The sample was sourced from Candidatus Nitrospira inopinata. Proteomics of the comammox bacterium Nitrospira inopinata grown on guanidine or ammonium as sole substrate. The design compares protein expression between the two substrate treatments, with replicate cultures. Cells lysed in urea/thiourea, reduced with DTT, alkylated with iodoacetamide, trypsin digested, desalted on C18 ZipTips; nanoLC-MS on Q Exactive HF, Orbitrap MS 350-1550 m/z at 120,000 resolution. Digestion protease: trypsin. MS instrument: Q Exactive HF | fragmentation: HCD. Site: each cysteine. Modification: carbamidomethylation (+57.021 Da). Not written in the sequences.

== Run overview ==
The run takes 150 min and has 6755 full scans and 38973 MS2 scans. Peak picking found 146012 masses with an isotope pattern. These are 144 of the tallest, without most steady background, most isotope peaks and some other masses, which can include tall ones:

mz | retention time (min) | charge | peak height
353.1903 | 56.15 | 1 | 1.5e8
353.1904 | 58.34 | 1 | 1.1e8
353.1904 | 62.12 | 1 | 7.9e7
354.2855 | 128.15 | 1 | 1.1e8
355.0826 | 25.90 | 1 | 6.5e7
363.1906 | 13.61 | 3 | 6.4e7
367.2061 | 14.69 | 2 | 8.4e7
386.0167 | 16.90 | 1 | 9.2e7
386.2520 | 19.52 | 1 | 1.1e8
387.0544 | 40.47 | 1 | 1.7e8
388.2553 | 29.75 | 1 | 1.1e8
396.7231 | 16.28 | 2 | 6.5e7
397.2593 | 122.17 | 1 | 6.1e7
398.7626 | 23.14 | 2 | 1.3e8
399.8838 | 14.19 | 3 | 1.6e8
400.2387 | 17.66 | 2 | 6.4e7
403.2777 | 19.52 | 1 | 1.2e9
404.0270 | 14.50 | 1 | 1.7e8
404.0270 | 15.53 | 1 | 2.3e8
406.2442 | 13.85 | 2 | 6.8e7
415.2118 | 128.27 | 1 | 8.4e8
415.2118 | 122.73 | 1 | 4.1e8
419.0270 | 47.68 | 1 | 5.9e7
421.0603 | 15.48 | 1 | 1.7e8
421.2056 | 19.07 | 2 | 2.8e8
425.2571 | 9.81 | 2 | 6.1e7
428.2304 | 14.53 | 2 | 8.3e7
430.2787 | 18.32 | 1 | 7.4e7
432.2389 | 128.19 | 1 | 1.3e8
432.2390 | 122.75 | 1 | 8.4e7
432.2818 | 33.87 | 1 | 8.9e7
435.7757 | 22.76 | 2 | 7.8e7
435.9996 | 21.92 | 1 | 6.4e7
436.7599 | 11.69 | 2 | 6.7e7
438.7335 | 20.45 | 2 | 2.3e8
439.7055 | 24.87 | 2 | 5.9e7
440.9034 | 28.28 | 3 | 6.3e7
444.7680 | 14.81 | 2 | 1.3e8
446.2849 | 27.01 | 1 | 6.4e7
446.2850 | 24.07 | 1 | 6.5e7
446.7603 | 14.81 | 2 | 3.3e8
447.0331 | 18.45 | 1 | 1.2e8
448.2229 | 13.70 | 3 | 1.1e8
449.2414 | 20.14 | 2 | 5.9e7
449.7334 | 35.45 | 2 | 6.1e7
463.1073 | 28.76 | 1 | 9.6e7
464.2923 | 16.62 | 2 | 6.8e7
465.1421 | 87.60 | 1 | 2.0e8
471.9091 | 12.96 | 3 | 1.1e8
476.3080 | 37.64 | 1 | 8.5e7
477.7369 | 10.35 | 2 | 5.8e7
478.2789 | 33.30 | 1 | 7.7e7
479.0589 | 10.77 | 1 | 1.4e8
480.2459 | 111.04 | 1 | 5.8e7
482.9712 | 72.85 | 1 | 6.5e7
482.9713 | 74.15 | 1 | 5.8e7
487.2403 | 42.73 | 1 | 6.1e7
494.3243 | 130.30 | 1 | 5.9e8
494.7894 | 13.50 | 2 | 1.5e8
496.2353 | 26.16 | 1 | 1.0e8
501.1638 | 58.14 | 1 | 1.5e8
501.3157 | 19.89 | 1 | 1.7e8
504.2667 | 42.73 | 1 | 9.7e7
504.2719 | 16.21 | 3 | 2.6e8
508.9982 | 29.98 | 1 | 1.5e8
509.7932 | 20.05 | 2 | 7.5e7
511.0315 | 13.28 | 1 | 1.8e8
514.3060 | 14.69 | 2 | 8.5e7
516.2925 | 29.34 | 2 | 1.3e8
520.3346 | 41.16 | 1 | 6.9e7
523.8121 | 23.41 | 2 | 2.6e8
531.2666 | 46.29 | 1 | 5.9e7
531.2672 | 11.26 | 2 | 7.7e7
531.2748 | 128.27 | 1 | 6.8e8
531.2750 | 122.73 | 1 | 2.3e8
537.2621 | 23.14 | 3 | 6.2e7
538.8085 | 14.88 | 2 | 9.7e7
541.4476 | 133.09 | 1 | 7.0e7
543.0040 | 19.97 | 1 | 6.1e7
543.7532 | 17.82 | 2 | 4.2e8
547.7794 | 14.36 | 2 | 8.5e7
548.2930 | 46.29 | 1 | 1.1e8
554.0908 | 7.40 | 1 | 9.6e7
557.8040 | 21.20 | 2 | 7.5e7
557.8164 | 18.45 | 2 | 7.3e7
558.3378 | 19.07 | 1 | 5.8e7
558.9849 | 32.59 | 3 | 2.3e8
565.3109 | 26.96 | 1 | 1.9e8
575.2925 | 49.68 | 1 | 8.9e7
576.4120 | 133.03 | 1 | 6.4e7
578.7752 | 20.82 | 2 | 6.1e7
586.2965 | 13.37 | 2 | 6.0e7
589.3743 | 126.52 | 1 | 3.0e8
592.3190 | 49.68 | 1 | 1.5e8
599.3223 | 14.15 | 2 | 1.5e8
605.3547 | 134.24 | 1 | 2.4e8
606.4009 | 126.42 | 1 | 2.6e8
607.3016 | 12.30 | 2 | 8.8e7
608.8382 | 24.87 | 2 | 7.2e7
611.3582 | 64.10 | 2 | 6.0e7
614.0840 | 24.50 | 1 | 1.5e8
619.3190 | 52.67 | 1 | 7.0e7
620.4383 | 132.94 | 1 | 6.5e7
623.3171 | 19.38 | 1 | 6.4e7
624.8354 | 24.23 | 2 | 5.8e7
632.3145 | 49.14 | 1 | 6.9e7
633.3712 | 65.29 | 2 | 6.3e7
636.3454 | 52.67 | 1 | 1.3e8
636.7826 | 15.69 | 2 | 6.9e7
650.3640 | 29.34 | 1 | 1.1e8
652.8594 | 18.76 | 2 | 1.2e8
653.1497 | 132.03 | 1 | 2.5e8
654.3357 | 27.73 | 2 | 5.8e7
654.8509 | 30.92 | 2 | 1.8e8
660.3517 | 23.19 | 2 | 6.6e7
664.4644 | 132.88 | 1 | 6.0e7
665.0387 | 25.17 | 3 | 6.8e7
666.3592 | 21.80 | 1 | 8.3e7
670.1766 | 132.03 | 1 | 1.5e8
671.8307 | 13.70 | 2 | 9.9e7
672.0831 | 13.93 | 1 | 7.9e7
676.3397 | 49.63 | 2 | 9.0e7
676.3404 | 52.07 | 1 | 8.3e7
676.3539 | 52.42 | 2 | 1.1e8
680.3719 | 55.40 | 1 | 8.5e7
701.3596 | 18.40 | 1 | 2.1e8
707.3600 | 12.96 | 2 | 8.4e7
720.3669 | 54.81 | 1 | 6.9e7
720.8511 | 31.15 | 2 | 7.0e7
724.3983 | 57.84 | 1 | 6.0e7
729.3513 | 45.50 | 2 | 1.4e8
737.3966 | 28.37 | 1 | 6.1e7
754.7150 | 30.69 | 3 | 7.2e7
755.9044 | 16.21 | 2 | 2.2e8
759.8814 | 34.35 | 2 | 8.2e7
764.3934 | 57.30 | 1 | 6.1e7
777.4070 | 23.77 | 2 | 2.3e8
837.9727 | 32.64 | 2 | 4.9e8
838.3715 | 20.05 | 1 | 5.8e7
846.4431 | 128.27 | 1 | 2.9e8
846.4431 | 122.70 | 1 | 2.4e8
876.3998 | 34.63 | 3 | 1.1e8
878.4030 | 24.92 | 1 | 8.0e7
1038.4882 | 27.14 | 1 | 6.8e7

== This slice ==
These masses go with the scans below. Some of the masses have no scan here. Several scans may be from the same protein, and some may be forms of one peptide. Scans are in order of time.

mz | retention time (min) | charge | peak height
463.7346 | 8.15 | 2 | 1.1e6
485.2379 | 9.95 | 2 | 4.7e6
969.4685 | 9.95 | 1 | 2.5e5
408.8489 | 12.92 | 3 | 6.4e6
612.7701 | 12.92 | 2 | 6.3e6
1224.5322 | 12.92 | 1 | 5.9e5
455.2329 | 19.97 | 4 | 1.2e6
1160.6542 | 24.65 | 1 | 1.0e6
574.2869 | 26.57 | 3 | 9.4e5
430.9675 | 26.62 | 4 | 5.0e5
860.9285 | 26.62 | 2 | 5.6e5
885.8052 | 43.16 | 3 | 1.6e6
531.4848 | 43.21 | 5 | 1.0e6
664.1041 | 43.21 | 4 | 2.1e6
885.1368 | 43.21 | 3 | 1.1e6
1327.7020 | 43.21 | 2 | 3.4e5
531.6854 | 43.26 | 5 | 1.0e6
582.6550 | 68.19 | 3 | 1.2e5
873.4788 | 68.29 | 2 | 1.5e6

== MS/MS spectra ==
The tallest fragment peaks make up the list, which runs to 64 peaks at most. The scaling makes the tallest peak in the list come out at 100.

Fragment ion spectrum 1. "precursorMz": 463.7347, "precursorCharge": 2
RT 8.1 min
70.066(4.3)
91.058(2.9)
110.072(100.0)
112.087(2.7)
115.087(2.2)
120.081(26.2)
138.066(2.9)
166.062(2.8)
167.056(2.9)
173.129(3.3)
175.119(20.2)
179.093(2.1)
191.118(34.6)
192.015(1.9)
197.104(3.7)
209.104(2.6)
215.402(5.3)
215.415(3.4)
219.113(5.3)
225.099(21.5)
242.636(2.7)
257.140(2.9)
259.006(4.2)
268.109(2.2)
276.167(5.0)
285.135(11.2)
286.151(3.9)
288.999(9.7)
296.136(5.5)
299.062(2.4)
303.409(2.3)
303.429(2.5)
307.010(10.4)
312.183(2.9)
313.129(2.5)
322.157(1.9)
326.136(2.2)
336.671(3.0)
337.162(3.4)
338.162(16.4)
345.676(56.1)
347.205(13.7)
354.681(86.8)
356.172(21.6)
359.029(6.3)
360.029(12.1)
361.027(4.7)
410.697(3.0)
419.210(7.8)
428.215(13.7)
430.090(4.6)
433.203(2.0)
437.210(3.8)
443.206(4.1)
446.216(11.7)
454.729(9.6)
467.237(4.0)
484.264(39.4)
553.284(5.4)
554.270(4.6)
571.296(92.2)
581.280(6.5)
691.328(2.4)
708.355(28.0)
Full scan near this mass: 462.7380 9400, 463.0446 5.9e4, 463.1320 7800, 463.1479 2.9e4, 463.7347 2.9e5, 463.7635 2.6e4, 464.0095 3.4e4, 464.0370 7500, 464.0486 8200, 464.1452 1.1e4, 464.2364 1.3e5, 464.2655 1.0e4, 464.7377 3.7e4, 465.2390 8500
Assigned peaks: 175.119 y(1) +R | 276.167 y(2) +T | 347.205 y(3) +A | 484.264 y(4) +H | 242.636 y(4)++ | 571.296 y(5) +S | 286.151 y(5)++ | 708.355 y(6) +H | 354.681 y(6)++ | 428.215 y(7)++ +F | 219.113 b(2) +AF | 356.172 b(3) +H | 443.206 b(4) +S | 467.237 y(4)-NH3 | 553.284 y(5)-H2O | 554.270 y(5)-NH3 | 691.328 y(6)-NH3 | 345.676 y(6)-H2O++ | 419.210 y(7)-H2O++ | 338.162 b(3)-H2O | 191.118 a(2) | 454.729 parent-H2O++ | 197.104 internal-HS-CO | 209.104 internal-HA | 225.099 internal-HS | 257.140 internal-FH-CO | 285.135 internal-FH | 296.136 internal-SHA | 110.072 Imm-H | 112.087 Imm-R-NH3 | 120.081 Imm-F
Plausible peptides: {"AFHSHATR": "very high"}
From: Plastocyanin-like domain-containing protein (NITINOP_0723, A0A0S4KVS0, Candidatus Nitrospira)

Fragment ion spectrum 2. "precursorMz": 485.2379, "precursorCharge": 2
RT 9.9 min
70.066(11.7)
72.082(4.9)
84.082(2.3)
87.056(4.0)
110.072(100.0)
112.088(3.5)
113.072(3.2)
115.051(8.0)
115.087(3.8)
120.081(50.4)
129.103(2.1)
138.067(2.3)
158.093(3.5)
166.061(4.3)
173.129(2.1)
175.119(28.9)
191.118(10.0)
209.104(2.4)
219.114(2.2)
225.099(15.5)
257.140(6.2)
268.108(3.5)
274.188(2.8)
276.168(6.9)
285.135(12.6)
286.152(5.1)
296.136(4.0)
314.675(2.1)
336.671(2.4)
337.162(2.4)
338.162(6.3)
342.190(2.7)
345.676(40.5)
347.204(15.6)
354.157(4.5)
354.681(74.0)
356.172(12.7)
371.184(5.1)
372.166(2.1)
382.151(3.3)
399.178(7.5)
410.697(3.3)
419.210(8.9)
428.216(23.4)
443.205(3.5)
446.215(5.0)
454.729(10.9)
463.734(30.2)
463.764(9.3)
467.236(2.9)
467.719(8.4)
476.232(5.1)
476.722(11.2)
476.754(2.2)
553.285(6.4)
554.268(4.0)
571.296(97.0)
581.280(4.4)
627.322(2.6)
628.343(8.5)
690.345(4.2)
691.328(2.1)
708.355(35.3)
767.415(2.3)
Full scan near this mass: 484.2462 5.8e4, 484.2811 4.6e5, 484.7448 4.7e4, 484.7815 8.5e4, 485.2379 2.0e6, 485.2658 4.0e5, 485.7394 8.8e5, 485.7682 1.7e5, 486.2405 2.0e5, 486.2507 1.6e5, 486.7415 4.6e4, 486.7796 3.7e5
Compared with scan 1, the neutral mass is about 43.01 Da heavier. Recurring here: that scan's y(1), y(2), y(3), y(5), y(5)++, y(6), y(6)++ and y(7)++. Shifted by that mass: that scan's b(3) to 399.178.
Assigned peaks: 175.119 y(1) +R | 276.168 y(2) +T | 347.204 y(3) +A | 571.296 y(5) +SH | 286.152 y(5)++ | 708.355 y(6) +H | 354.681 y(6)++ | 428.216 y(7)++ +F | 115.051 b(1) +[+43.0058]-A | 399.178 b(3) +FH | 158.093 y(1)-NH3 | 467.236 y(4)-NH3 | 553.285 y(5)-H2O | 554.268 y(5)-NH3 | 690.345 y(6)-H2O | 691.328 y(6)-NH3 | 345.676 y(6)-H2O++ | 419.210 y(7)-H2O++ | 87.056 a(1) | 371.184 a(3) | 476.232 parent-H2O++ | 476.722 parent-NH3++ | 209.104 internal-HA | 225.099 internal-HS | 257.140 internal-FH-CO | 285.135 internal-FH | 296.136 internal-SHA | 354.157 internal-FHS-H2O | 372.166 internal-FHS | 110.072 Imm-H | 112.088 Imm-R-NH3 | 120.081 Imm-F
Plausible peptides: {"[+43.0058]-AFHSHATR": "high"}
From: Plastocyanin-like domain-containing protein (NITINOP_0723, A0A0S4KVS0, Candidatus Nitrospira)

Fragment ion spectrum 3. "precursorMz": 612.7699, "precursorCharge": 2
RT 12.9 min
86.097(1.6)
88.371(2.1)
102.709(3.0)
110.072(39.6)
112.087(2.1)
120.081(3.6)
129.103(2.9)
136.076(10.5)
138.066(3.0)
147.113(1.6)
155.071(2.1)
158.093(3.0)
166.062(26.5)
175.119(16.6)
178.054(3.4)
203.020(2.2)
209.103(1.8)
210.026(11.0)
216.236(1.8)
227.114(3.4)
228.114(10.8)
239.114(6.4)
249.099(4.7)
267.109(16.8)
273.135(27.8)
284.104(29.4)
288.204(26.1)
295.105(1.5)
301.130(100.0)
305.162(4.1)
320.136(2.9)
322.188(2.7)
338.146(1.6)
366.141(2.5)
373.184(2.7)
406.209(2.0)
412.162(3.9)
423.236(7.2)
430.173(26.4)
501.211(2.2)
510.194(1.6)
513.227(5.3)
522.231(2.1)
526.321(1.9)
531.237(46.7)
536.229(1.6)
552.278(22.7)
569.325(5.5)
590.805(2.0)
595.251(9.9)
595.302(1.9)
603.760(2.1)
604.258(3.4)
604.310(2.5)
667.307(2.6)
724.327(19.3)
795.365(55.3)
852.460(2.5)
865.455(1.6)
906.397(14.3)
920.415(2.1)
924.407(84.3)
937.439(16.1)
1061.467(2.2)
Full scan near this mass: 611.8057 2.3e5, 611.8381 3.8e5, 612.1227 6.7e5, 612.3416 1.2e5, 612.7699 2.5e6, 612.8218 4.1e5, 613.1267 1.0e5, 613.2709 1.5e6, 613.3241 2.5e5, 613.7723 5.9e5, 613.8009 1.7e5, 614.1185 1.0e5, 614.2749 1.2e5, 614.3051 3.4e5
Assigned peaks: 175.119 y(1) +R | 322.188 y(2) +F | 423.236 y(3) +T | 552.278 y(4) +E | 667.307 y(5) +D | 724.327 y(6) +G | 795.365 y(7) +A | 924.407 y(8) +E | 1061.467 y(9) +H | 531.237 y(9)++ | 301.130 b(2) +YH | 430.173 b(3) +E | 501.211 b(4) +A | 158.093 y(1)-NH3 | 305.162 y(2)-NH3 | 406.209 y(3)-NH3 | 906.397 y(8)-H2O | 522.231 y(9)-H2O++ | 412.162 b(3)-H2O | 273.135 a(2) | 603.760 parent-H2O++ | 604.258 parent-NH3++ | 239.114 internal-HE-CO | 249.099 internal-HE-H2O | 267.109 internal-HE | 320.136 internal-HEA-H2O | 338.146 internal-HEA | 110.072 Imm-H | 112.087 Imm-R-NH3 | 120.081 Imm-F | 136.076 Imm-Y
Plausible peptides: {"YHEAGDETFR": "very high"}
From: Plastocyanin-like domain-containing protein (NITINOP_0723, A0A0S4KVS0, Candidatus Nitrospira)

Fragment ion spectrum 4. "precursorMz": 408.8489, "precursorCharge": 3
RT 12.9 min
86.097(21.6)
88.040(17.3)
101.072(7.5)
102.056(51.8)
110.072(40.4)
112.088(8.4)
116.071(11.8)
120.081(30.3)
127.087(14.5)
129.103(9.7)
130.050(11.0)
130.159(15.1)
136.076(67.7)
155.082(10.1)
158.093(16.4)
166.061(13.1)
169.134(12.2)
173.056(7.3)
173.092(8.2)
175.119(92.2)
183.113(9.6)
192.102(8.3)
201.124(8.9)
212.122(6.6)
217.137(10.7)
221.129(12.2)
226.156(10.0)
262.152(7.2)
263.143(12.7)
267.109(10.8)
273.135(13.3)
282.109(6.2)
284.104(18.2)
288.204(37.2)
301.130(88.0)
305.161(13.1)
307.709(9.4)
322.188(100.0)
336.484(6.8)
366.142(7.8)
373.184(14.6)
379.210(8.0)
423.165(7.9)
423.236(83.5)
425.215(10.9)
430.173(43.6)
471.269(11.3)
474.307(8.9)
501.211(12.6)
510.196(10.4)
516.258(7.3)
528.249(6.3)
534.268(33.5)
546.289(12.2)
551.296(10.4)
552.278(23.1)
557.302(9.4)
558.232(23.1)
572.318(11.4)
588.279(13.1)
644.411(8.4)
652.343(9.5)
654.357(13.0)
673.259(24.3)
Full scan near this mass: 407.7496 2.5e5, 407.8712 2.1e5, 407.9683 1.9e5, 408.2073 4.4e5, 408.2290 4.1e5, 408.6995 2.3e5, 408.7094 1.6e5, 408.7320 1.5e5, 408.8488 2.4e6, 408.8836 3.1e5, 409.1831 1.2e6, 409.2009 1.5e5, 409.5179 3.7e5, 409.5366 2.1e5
Same neutral mass as scan 3, at another charge and at about the same time. Shared peaks include scan 3's b(2), b(3), b(4), y(1), y(2), y(3) and y(4).
Assigned peaks: 175.119 y(1) +R | 322.188 y(2) +F | 423.236 y(3) +T | 212.122 y(3)++ | 552.278 y(4) +E | 301.130 b(2) +YH | 430.173 b(3) +E | 501.211 b(4) +A | 558.232 b(5) +G | 673.259 b(6) +D | 158.093 y(1)-NH3 | 305.161 y(2)-NH3 | 534.268 y(4)-H2O | 273.135 a(2) | 173.056 internal-GD | 267.109 internal-HE | 88.040 Imm-D | 102.056 Imm-E | 110.072 Imm-H | 112.088 Imm-R-NH3 | 120.081 Imm-F | 136.076 Imm-Y
Plausible peptides: {"YHEAGDETFR": "very high"}
From: Plastocyanin-like domain-containing protein (NITINOP_0723, A0A0S4KVS0, Candidatus Nitrospira)

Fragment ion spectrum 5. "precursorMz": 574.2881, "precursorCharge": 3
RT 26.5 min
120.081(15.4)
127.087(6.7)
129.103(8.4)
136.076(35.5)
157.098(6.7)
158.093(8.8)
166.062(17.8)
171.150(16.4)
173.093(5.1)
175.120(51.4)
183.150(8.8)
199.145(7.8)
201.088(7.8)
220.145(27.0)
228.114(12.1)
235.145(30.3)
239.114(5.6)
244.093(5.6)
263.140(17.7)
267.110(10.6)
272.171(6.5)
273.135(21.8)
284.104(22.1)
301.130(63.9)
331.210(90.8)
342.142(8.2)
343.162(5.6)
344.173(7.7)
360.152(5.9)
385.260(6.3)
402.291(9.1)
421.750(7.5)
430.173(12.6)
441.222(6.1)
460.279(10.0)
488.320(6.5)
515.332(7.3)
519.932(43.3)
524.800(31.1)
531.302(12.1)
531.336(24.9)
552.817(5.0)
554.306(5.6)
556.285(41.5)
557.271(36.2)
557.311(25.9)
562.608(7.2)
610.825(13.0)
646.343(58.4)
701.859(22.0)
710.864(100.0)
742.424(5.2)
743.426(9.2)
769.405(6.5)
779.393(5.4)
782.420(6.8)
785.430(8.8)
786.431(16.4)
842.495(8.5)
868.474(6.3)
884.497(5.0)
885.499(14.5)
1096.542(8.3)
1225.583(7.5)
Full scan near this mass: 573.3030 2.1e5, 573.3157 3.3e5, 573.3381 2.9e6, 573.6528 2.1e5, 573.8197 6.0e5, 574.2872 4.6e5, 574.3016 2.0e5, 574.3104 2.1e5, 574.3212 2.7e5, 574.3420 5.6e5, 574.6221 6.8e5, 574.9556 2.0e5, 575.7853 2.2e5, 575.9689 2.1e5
Relative to scan 3, the neutral mass is about 496.32 Da heavier. The peaks in common include that scan's b(2), b(3) and y(1). Shifted by that mass, divided by the ion's charge: that scan's y(9)++ to 779.393 (y(13)++ here).
Assigned peaks: 175.120 y(1) +R | 515.332 y(4) +LLN | 460.279 y(7)++ +TFR | 524.800 y(8)++ +E | 610.825 y(10)++ +GD | 646.343 y(11)++ +A | 710.864 y(12)++ +E | 779.393 y(13)++ +H | 519.932 y(13)+++ | 301.130 b(2) +YH | 430.173 b(3) +E | 158.093 y(1)-NH3 | 701.859 y(12)-H2O++ | 273.135 a(2) | 173.093 internal-EA-CO | 201.088 internal-EA | 239.114 internal-HE-CO | 244.093 internal-AGD | 267.110 internal-HE | 120.081 Imm-F | 136.076 Imm-Y
Plausible peptides: {"YHEAGDETFRLLNR": "very high"}
From: Plastocyanin-like domain-containing protein (NITINOP_0723, A0A0S4KVS0, Candidatus Nitrospira)

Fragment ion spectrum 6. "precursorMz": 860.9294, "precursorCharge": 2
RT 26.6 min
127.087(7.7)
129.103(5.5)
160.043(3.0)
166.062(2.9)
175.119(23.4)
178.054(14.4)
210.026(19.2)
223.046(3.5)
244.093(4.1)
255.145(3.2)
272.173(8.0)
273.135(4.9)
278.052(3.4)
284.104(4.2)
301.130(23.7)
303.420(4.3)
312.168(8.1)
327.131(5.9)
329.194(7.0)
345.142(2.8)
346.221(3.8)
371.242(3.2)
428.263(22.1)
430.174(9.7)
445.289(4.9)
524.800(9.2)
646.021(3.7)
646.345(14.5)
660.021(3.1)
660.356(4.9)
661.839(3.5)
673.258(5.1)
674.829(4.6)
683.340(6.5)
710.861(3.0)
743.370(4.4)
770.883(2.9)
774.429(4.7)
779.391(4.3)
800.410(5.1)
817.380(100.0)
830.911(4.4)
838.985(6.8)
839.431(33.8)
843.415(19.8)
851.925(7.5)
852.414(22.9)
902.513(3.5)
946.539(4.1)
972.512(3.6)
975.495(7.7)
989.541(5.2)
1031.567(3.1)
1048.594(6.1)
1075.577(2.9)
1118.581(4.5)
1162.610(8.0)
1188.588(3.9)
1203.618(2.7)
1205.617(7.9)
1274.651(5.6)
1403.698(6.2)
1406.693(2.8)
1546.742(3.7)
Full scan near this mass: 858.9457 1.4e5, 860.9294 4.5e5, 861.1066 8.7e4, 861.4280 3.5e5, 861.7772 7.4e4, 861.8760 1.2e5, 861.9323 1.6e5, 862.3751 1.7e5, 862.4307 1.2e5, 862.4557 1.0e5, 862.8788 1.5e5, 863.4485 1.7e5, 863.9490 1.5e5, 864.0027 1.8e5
Same neutral mass as scan 5, at another charge and at about the same time. Shared peaks include that scan's b(2), b(3), y(1), y(8)++, y(11)++, y(12)++ and y(13)++.
Assigned peaks: 175.119 y(1) +R | 1048.594 y(8) | 524.800 y(8)++ | 646.345 y(11)++ +AGD | 710.861 y(12)++ +E | 779.391 y(13)++ +H | 301.130 b(2) +YH | 430.174 b(3) +E | 673.258 b(6) +AGD | 1546.742 b(13) | 1031.567 y(8)-NH3 | 1203.618 y(10)-NH3 | 1274.651 y(11)-NH3 | 1403.698 y(12)-NH3 | 770.883 y(13)-NH3++ | 273.135 a(2) | 851.925 parent-H2O++ | 852.414 parent-NH3++ | 244.093 internal-AGD
Plausible peptides: {"YHEAGDETFRLLNR": "high"}
From: Plastocyanin-like domain-containing protein (NITINOP_0723, A0A0S4KVS0, Candidatus Nitrospira)

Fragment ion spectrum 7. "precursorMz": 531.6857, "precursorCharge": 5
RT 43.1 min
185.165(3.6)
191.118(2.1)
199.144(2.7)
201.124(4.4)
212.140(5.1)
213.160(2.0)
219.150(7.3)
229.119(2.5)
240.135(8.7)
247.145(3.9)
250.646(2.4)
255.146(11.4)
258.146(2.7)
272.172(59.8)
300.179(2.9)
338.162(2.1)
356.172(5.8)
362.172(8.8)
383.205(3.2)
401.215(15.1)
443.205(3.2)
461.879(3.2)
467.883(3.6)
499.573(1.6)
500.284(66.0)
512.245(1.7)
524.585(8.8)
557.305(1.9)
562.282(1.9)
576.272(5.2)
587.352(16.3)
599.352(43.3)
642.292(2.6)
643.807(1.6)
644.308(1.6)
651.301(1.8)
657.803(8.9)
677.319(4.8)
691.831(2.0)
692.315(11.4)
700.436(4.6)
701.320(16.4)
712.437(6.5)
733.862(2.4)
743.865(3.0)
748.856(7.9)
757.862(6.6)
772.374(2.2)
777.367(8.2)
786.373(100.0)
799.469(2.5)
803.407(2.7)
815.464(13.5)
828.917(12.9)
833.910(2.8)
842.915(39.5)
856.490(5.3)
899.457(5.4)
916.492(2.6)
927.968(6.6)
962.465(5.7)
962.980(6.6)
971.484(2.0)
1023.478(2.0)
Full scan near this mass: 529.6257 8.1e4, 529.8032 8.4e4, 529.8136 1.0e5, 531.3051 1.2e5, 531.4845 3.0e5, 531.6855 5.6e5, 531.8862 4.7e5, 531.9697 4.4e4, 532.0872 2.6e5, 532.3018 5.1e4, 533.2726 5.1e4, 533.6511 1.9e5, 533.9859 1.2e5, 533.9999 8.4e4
Assigned peaks: 272.172 y(2) +PR | 401.215 y(3) +E | 500.284 y(4) +V | 250.646 y(4)++ | 599.352 y(5) +V | 300.179 y(5)++ | 712.437 y(6) +L | 799.469 y(7) +S | 856.490 y(8) +G | 356.172 b(3) +AFH | 443.205 b(4) +S | 651.301 b(6) +HA | 1023.478 b(9) +TRD | 512.245 b(9)++ | 576.272 b(10)++ +Q | 657.803 b(11)++ +Y | 701.320 b(12)++ +S | 467.883 b(12)+++ | 757.862 b(13)++ +L | 786.373 b(14)++ +G | 524.585 b(14)+++ | 842.915 b(15)++ +L | 562.282 b(15)+++ | 899.457 b(16)++ +L | 927.968 b(17)++ +G | 971.484 b(18)++ +S | 255.146 y(2)-NH3 | 383.205 y(3)-H2O | 338.162 b(3)-H2O | 692.315 b(12)-H2O++ | 748.856 b(13)-H2O++ | 777.367 b(14)-H2O++ | 833.910 b(15)-H2O++ | 191.118 a(2) | 185.165 internal-LV-CO | 199.144 internal-VV | 201.124 internal-SL | 213.160 internal-LV | 229.119 internal-VE | 240.135 internal-SLG-H2O | 258.146 internal-SLG
Plausible peptides: {"AFHSHATRDQYSLGLLGSLVVEPR via the M+1 peak": "very high"}
From: Plastocyanin-like domain-containing protein (NITINOP_0723, A0A0S4KVS0, Candidatus Nitrospira)

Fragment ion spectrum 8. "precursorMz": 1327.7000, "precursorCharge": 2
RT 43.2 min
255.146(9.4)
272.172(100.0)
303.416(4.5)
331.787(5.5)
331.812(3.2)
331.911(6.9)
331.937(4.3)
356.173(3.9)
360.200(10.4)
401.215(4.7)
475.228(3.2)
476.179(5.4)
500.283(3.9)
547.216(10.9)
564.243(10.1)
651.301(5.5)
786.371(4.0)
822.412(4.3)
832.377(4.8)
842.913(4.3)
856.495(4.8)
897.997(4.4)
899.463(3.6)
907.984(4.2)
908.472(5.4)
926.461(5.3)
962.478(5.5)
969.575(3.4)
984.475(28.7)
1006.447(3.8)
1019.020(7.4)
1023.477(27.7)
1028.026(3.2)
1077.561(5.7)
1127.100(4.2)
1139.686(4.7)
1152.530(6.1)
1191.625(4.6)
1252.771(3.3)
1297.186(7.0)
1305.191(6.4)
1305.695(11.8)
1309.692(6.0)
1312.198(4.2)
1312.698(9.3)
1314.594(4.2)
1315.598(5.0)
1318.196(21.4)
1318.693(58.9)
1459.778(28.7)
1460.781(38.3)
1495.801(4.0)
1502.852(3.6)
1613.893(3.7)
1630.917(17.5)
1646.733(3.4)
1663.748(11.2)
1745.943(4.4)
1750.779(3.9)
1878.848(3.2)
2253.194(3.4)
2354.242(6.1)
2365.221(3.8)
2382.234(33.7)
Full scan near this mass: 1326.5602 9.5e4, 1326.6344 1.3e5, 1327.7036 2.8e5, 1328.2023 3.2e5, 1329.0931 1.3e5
Assigned peaks: 272.172 y(2) +PR | 401.215 y(3) +E | 500.283 y(4) +V | 856.495 y(8) | 969.575 y(9) +L | 1139.686 y(11) +GL | 1252.771 y(12) +L | 1502.852 y(14) +YS | 1630.917 y(15) +Q | 1745.943 y(16) +D | 356.173 b(3) +AFH | 651.301 b(6) +SHA | 1023.477 b(9) +TRD | 1314.594 b(11) +QY | 786.371 b(14)++ +SLG | 842.913 b(15)++ +L | 899.463 b(16)++ +L | 1028.026 b(19)++ +GSL | 1077.561 b(20)++ +V | 2253.194 b(21) +V | 1127.100 b(21)++ | 2382.234 b(22) +E | 1191.625 b(22)++ | 255.146 y(2)-NH3 | 1613.893 y(15)-NH3 | 1006.447 b(9)-NH3 | 962.478 b(18)-H2O++ | 1019.020 b(19)-H2O++ | 2365.221 b(22)-NH3 | 2354.242 a(22) | 1318.196 parent-H2O++ | 1318.693 parent-NH3++ | 1315.598 b(11) 13C
Plausible peptides: {"AFHSHATRDQYSLGLLGSLVVEPR via the M+1 peak": "very high"}
From: Plastocyanin-like domain-containing protein (NITINOP_0723, A0A0S4KVS0, Candidatus Nitrospira)

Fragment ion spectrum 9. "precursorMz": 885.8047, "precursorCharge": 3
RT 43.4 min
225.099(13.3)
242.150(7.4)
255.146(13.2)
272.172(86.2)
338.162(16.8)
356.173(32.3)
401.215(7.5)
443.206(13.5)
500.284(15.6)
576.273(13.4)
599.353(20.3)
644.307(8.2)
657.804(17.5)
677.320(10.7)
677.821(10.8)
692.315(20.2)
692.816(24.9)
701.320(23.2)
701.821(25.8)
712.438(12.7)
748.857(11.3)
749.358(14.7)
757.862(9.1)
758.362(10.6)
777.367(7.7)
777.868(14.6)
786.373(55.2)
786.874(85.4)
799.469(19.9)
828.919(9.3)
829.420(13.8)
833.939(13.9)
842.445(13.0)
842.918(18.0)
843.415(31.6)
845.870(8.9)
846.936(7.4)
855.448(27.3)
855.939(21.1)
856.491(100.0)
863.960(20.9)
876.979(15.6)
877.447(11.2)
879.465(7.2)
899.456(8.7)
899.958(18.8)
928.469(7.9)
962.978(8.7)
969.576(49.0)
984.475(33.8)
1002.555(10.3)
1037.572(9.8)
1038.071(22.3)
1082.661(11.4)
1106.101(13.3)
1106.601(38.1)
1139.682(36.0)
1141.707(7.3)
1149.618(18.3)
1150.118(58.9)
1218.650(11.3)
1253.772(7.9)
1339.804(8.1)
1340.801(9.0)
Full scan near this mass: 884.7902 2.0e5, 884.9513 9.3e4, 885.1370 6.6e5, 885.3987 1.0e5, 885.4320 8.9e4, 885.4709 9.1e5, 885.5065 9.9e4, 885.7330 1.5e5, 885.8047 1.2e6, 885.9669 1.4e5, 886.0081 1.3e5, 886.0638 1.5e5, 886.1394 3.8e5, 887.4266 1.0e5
Assigned peaks: 272.172 y(2) +PR | 401.215 y(3) +E | 500.284 y(4) +V | 599.353 y(5) +V | 712.438 y(6) +L | 799.469 y(7) +S | 856.491 y(8) +G | 969.576 y(9) +L | 1082.661 y(10) +L | 1139.682 y(11) +G | 1339.804 y(13) +SL | 1037.572 y(19)++ | 1106.101 y(20)++ +H | 1149.618 y(21)++ +S | 356.173 b(3) +AFH | 443.206 b(4) +S | 576.273 b(10)++ | 657.804 b(11)++ +Y | 701.320 b(12)++ +S | 757.862 b(13)++ +L | 786.373 b(14)++ +G | 842.918 b(15)++ +L | 899.456 b(16)++ +L | 255.146 y(2)-NH3 | 338.162 b(3)-H2O | 692.315 b(12)-H2O++ | 748.857 b(13)-H2O++ | 777.367 b(14)-H2O++ | 777.868 b(14)-NH3++ | 962.978 b(18)-NH3++ | 879.465 parent-NH3+++ | 225.099 internal-HS | 692.816 b(12)-H2O++ 13C | 701.821 b(12)++ 13C | 749.358 b(13)-H2O++ 13C | 758.362 b(13)++ 13C | 786.874 b(14)++ 13C | 843.415 b(15)++ 13C | 899.958 b(16)++ 13C | 1038.071 y(19)++ 13C | 1106.601 y(20)++ 13C | 1150.118 y(21)++ 13C | 1340.801 y(13) 13C
Plausible peptides: {"AFHSHATRDQYSLGLLGSLVVEPR via the M+2 peak": "very high"}
From: Plastocyanin-like domain-containing protein (NITINOP_0723, A0A0S4KVS0, Candidatus Nitrospira)

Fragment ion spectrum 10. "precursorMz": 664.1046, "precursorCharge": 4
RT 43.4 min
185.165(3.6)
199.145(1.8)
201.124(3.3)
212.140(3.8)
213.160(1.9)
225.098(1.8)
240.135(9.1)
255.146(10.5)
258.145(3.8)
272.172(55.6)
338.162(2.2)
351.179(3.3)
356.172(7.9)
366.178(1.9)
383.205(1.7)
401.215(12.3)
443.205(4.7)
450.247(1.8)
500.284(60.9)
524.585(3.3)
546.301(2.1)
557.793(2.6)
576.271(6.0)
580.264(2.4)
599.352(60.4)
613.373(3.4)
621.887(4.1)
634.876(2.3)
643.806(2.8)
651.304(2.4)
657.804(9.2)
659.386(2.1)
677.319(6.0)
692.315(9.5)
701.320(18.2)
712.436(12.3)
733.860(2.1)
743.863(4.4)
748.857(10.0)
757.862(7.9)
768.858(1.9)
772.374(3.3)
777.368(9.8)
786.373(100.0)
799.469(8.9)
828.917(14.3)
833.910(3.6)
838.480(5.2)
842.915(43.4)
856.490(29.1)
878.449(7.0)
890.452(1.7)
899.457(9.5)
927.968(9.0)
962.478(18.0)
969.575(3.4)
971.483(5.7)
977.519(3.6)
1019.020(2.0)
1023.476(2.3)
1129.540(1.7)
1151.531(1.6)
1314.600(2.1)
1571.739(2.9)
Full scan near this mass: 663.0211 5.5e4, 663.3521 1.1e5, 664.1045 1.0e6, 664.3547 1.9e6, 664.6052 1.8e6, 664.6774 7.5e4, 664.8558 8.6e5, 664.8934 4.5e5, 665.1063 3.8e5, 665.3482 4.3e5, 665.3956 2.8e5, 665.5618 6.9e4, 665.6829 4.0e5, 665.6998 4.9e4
Assigned peaks: 272.172 y(2) +PR | 401.215 y(3) +E | 500.284 y(4) +V | 599.352 y(5) +V | 712.436 y(6) +L | 799.469 y(7) +S | 856.490 y(8) +G | 969.575 y(9) +L | 356.172 b(3) +AFH | 443.205 b(4) +S | 580.264 b(5) +H | 651.304 b(6) +A | 1023.476 b(9) +TRD | 1151.531 b(10) +Q | 576.271 b(10)++ | 1314.600 b(11) +Y | 657.804 b(11)++ | 701.320 b(12)++ +S | 757.862 b(13)++ +L | 1571.739 b(14) +G | 786.373 b(14)++ | 524.585 b(14)+++ | 842.915 b(15)++ +L | 899.457 b(16)++ +L | 927.968 b(17)++ +G | 971.483 b(18)++ +S | 255.146 y(2)-NH3 | 383.205 y(3)-H2O | 838.480 y(8)-H2O | 338.162 b(3)-H2O | 692.315 b(12)-H2O++ | 748.857 b(13)-H2O++ | 777.368 b(14)-H2O++ | 833.910 b(15)-H2O++ | 962.478 b(18)-H2O++ | 1019.020 b(19)-H2O++ | 185.165 internal-LV-CO | 199.145 internal-VV | 201.124 internal-SL | 213.160 internal-LV | 225.098 internal-HS | 240.135 internal-SLG-H2O | 258.145 internal-SLG
Plausible peptides: {"AFHSHATRDQYSLGLLGSLVVEPR": "very high"}
From: Plastocyanin-like domain-containing protein (NITINOP_0723, A0A0S4KVS0, Candidatus Nitrospira)

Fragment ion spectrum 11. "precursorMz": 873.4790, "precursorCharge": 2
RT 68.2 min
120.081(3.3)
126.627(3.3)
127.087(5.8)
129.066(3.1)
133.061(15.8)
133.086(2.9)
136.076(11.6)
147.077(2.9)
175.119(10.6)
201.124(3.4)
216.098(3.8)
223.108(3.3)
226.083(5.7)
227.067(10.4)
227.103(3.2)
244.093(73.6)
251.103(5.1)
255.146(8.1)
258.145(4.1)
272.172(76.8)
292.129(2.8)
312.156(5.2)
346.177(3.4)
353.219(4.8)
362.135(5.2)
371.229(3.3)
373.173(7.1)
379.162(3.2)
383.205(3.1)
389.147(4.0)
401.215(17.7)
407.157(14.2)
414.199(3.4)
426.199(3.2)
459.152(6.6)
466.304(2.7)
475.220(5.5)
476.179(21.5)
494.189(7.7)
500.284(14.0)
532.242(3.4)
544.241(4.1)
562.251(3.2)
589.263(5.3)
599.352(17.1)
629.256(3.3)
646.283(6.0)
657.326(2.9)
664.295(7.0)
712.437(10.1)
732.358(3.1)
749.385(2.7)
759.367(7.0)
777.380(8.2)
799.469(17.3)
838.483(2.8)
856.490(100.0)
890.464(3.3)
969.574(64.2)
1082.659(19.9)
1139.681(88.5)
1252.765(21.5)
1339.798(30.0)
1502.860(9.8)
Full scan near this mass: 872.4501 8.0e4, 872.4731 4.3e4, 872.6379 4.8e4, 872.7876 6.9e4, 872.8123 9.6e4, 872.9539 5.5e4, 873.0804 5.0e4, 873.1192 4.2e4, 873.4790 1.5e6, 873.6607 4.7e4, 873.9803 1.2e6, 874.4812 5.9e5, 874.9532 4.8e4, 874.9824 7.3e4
Relative to scan 10, this peptide measures about 907.45 Da lighter. The peaks in common include that scan's y(2), y(3), y(4), y(5), y(6), y(7), y(8) and y(9). Shifted by that mass: that scan's b(10) to 244.093 (b(2) here), b(11) to 407.157 (b(3) here), b(14) to 664.295 (b(6) here).
Assigned peaks: 175.119 y(1) +R | 272.172 y(2) +P | 401.215 y(3) +E | 500.284 y(4) +V | 599.352 y(5) +V | 712.437 y(6) +L | 799.469 y(7) +S | 856.490 y(8) +G | 969.574 y(9) +L | 1082.659 y(10) +L | 1139.681 y(11) +G | 1252.765 y(12) +L | 1339.798 y(13) +S | 1502.860 y(14) +Y | 244.093 b(2) +DQ | 407.157 b(3) +Y | 494.189 b(4) +S | 664.295 b(6) +LG | 777.380 b(7) +L | 890.464 b(8) +L | 255.146 y(2)-NH3 | 383.205 y(3)-H2O | 838.483 y(8)-H2O | 226.083 b(2)-H2O | 227.067 b(2)-NH3 | 389.147 b(3)-H2O | 476.179 b(4)-H2O | 589.263 b(5)-H2O | 646.283 b(6)-H2O | 759.367 b(7)-H2O | 216.098 a(2) | 379.162 a(3) | 749.385 a(7) | 201.124 internal-SL | 223.108 internal-YS-CO | 227.103 internal-EP | 251.103 internal-YS | 258.145 internal-SLG | 292.129 internal-QY | 371.229 internal-SLGL | 136.076 Imm-Y
Plausible peptides: {"DQYSLGLLGSLVVEPR": "very high"}
From: Plastocyanin-like domain-containing protein (NITINOP_0723, A0A0S4KVS0, Candidatus Nitrospira)

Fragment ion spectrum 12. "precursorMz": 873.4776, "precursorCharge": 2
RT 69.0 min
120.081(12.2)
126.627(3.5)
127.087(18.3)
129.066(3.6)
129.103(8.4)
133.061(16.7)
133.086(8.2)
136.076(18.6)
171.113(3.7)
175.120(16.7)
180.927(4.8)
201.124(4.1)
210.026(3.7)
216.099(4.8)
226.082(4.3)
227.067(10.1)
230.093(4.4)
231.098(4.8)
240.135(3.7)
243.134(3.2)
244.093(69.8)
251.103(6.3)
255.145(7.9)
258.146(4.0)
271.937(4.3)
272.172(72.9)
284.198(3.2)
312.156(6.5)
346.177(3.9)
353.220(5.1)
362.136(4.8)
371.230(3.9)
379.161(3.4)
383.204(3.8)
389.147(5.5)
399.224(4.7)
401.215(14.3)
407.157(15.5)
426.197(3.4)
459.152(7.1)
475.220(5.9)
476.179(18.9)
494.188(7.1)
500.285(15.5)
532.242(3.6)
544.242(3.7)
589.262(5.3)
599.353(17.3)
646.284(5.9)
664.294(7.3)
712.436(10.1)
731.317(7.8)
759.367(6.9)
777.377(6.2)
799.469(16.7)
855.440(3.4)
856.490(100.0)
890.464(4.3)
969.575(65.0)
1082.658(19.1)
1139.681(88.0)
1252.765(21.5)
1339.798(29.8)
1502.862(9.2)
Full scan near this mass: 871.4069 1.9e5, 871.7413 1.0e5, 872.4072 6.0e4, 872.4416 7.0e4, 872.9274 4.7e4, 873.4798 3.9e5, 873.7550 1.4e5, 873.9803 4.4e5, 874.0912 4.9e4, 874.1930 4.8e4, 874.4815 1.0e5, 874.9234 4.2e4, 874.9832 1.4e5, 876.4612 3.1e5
Same precursor as scan 11. Shared peaks include scan 11's y(7), y(8), y(9), y(10), y(11), y(12), y(13) and y(14).
Assigned peaks: 175.120 y(1) +R | 272.172 y(2) +P | 401.215 y(3) +E | 500.285 y(4) +V | 599.353 y(5) +V | 712.436 y(6) +L | 799.469 y(7) +S | 856.490 y(8) +G | 969.575 y(9) +L | 1082.658 y(10) +L | 1139.681 y(11) +G | 1252.765 y(12) +L | 1339.798 y(13) +S | 1502.862 y(14) +Y | 244.093 b(2) +DQ | 407.157 b(3) +Y | 494.188 b(4) +S | 664.294 b(6) +LG | 777.377 b(7) +L | 890.464 b(8) +L | 255.145 y(2)-NH3 | 383.204 y(3)-H2O | 226.082 b(2)-H2O | 227.067 b(2)-NH3 | 389.147 b(3)-H2O | 476.179 b(4)-H2O | 589.262 b(5)-H2O | 646.284 b(6)-H2O | 759.367 b(7)-H2O | 216.099 a(2) | 379.161 a(3) | 171.113 internal-LG | 201.124 internal-SL | 240.135 internal-SLG-H2O | 251.103 internal-YS | 258.146 internal-SLG | 284.198 internal-LGL | 371.230 internal-SLGL | 136.076 Imm-Y
Plausible peptides: {"DQYSLGLLGSLVVEPR": "very high"}
From: Plastocyanin-like domain-containing protein (NITINOP_0723, A0A0S4KVS0, Candidatus Nitrospira)

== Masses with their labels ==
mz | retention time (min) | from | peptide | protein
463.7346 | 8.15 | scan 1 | AFHSHATR | Plastocyanin-like domain-containing protein (A0A0S4KVS0)
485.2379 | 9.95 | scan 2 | [+43.0058]-AFHSHATR | Plastocyanin-like domain-containing protein (A0A0S4KVS0)
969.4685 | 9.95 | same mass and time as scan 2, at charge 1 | [+43.0058]-AFHSHATR | Plastocyanin-like domain-containing protein (A0A0S4KVS0)
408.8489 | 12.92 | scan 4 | YHEAGDETFR | Plastocyanin-like domain-containing protein (A0A0S4KVS0)
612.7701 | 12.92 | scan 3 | YHEAGDETFR | Plastocyanin-like domain-containing protein (A0A0S4KVS0)
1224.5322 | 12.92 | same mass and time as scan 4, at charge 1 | YHEAGDETFR | Plastocyanin-like domain-containing protein (A0A0S4KVS0)
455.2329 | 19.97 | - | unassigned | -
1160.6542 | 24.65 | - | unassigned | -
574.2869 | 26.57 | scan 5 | YHEAGDETFRLLNR | Plastocyanin-like domain-containing protein (A0A0S4KVS0)
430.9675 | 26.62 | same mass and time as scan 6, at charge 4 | YHEAGDETFRLLNR | Plastocyanin-like domain-containing protein (A0A0S4KVS0)
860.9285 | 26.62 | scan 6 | YHEAGDETFRLLNR | Plastocyanin-like domain-containing protein (A0A0S4KVS0)
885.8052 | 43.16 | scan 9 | AFHSHATRDQYSLGLLGSLVVEPR via the M+2 peak | Plastocyanin-like domain-containing protein (A0A0S4KVS0)
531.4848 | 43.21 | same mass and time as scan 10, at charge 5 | AFHSHATRDQYSLGLLGSLVVEPR | Plastocyanin-like domain-containing protein (A0A0S4KVS0)
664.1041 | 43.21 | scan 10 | AFHSHATRDQYSLGLLGSLVVEPR | Plastocyanin-like domain-containing protein (A0A0S4KVS0)
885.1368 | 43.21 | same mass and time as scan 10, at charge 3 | AFHSHATRDQYSLGLLGSLVVEPR | Plastocyanin-like domain-containing protein (A0A0S4KVS0)
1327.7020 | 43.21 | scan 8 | AFHSHATRDQYSLGLLGSLVVEPR via the M+1 peak | Plastocyanin-like domain-containing protein (A0A0S4KVS0)
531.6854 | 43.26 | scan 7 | AFHSHATRDQYSLGLLGSLVVEPR via the M+1 peak | Plastocyanin-like domain-containing protein (A0A0S4KVS0)
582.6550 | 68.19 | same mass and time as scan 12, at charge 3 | DQYSLGLLGSLVVEPR | Plastocyanin-like domain-containing protein (A0A0S4KVS0)
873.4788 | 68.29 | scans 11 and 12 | DQYSLGLLGSLVVEPR | Plastocyanin-like domain-containing protein (A0A0S4KVS0)

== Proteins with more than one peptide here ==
- Scans 1, 2, 3, 4, 5, 6, 7, 8, 9, 10, 11 and 12: 5 peptides of Plastocyanin-like domain-containing protein (NITINOP_0723, A0A0S4KVS0, Candidatus Nitrospira). These scans cover residues 253-276 and 312-325 of its 1577 residues.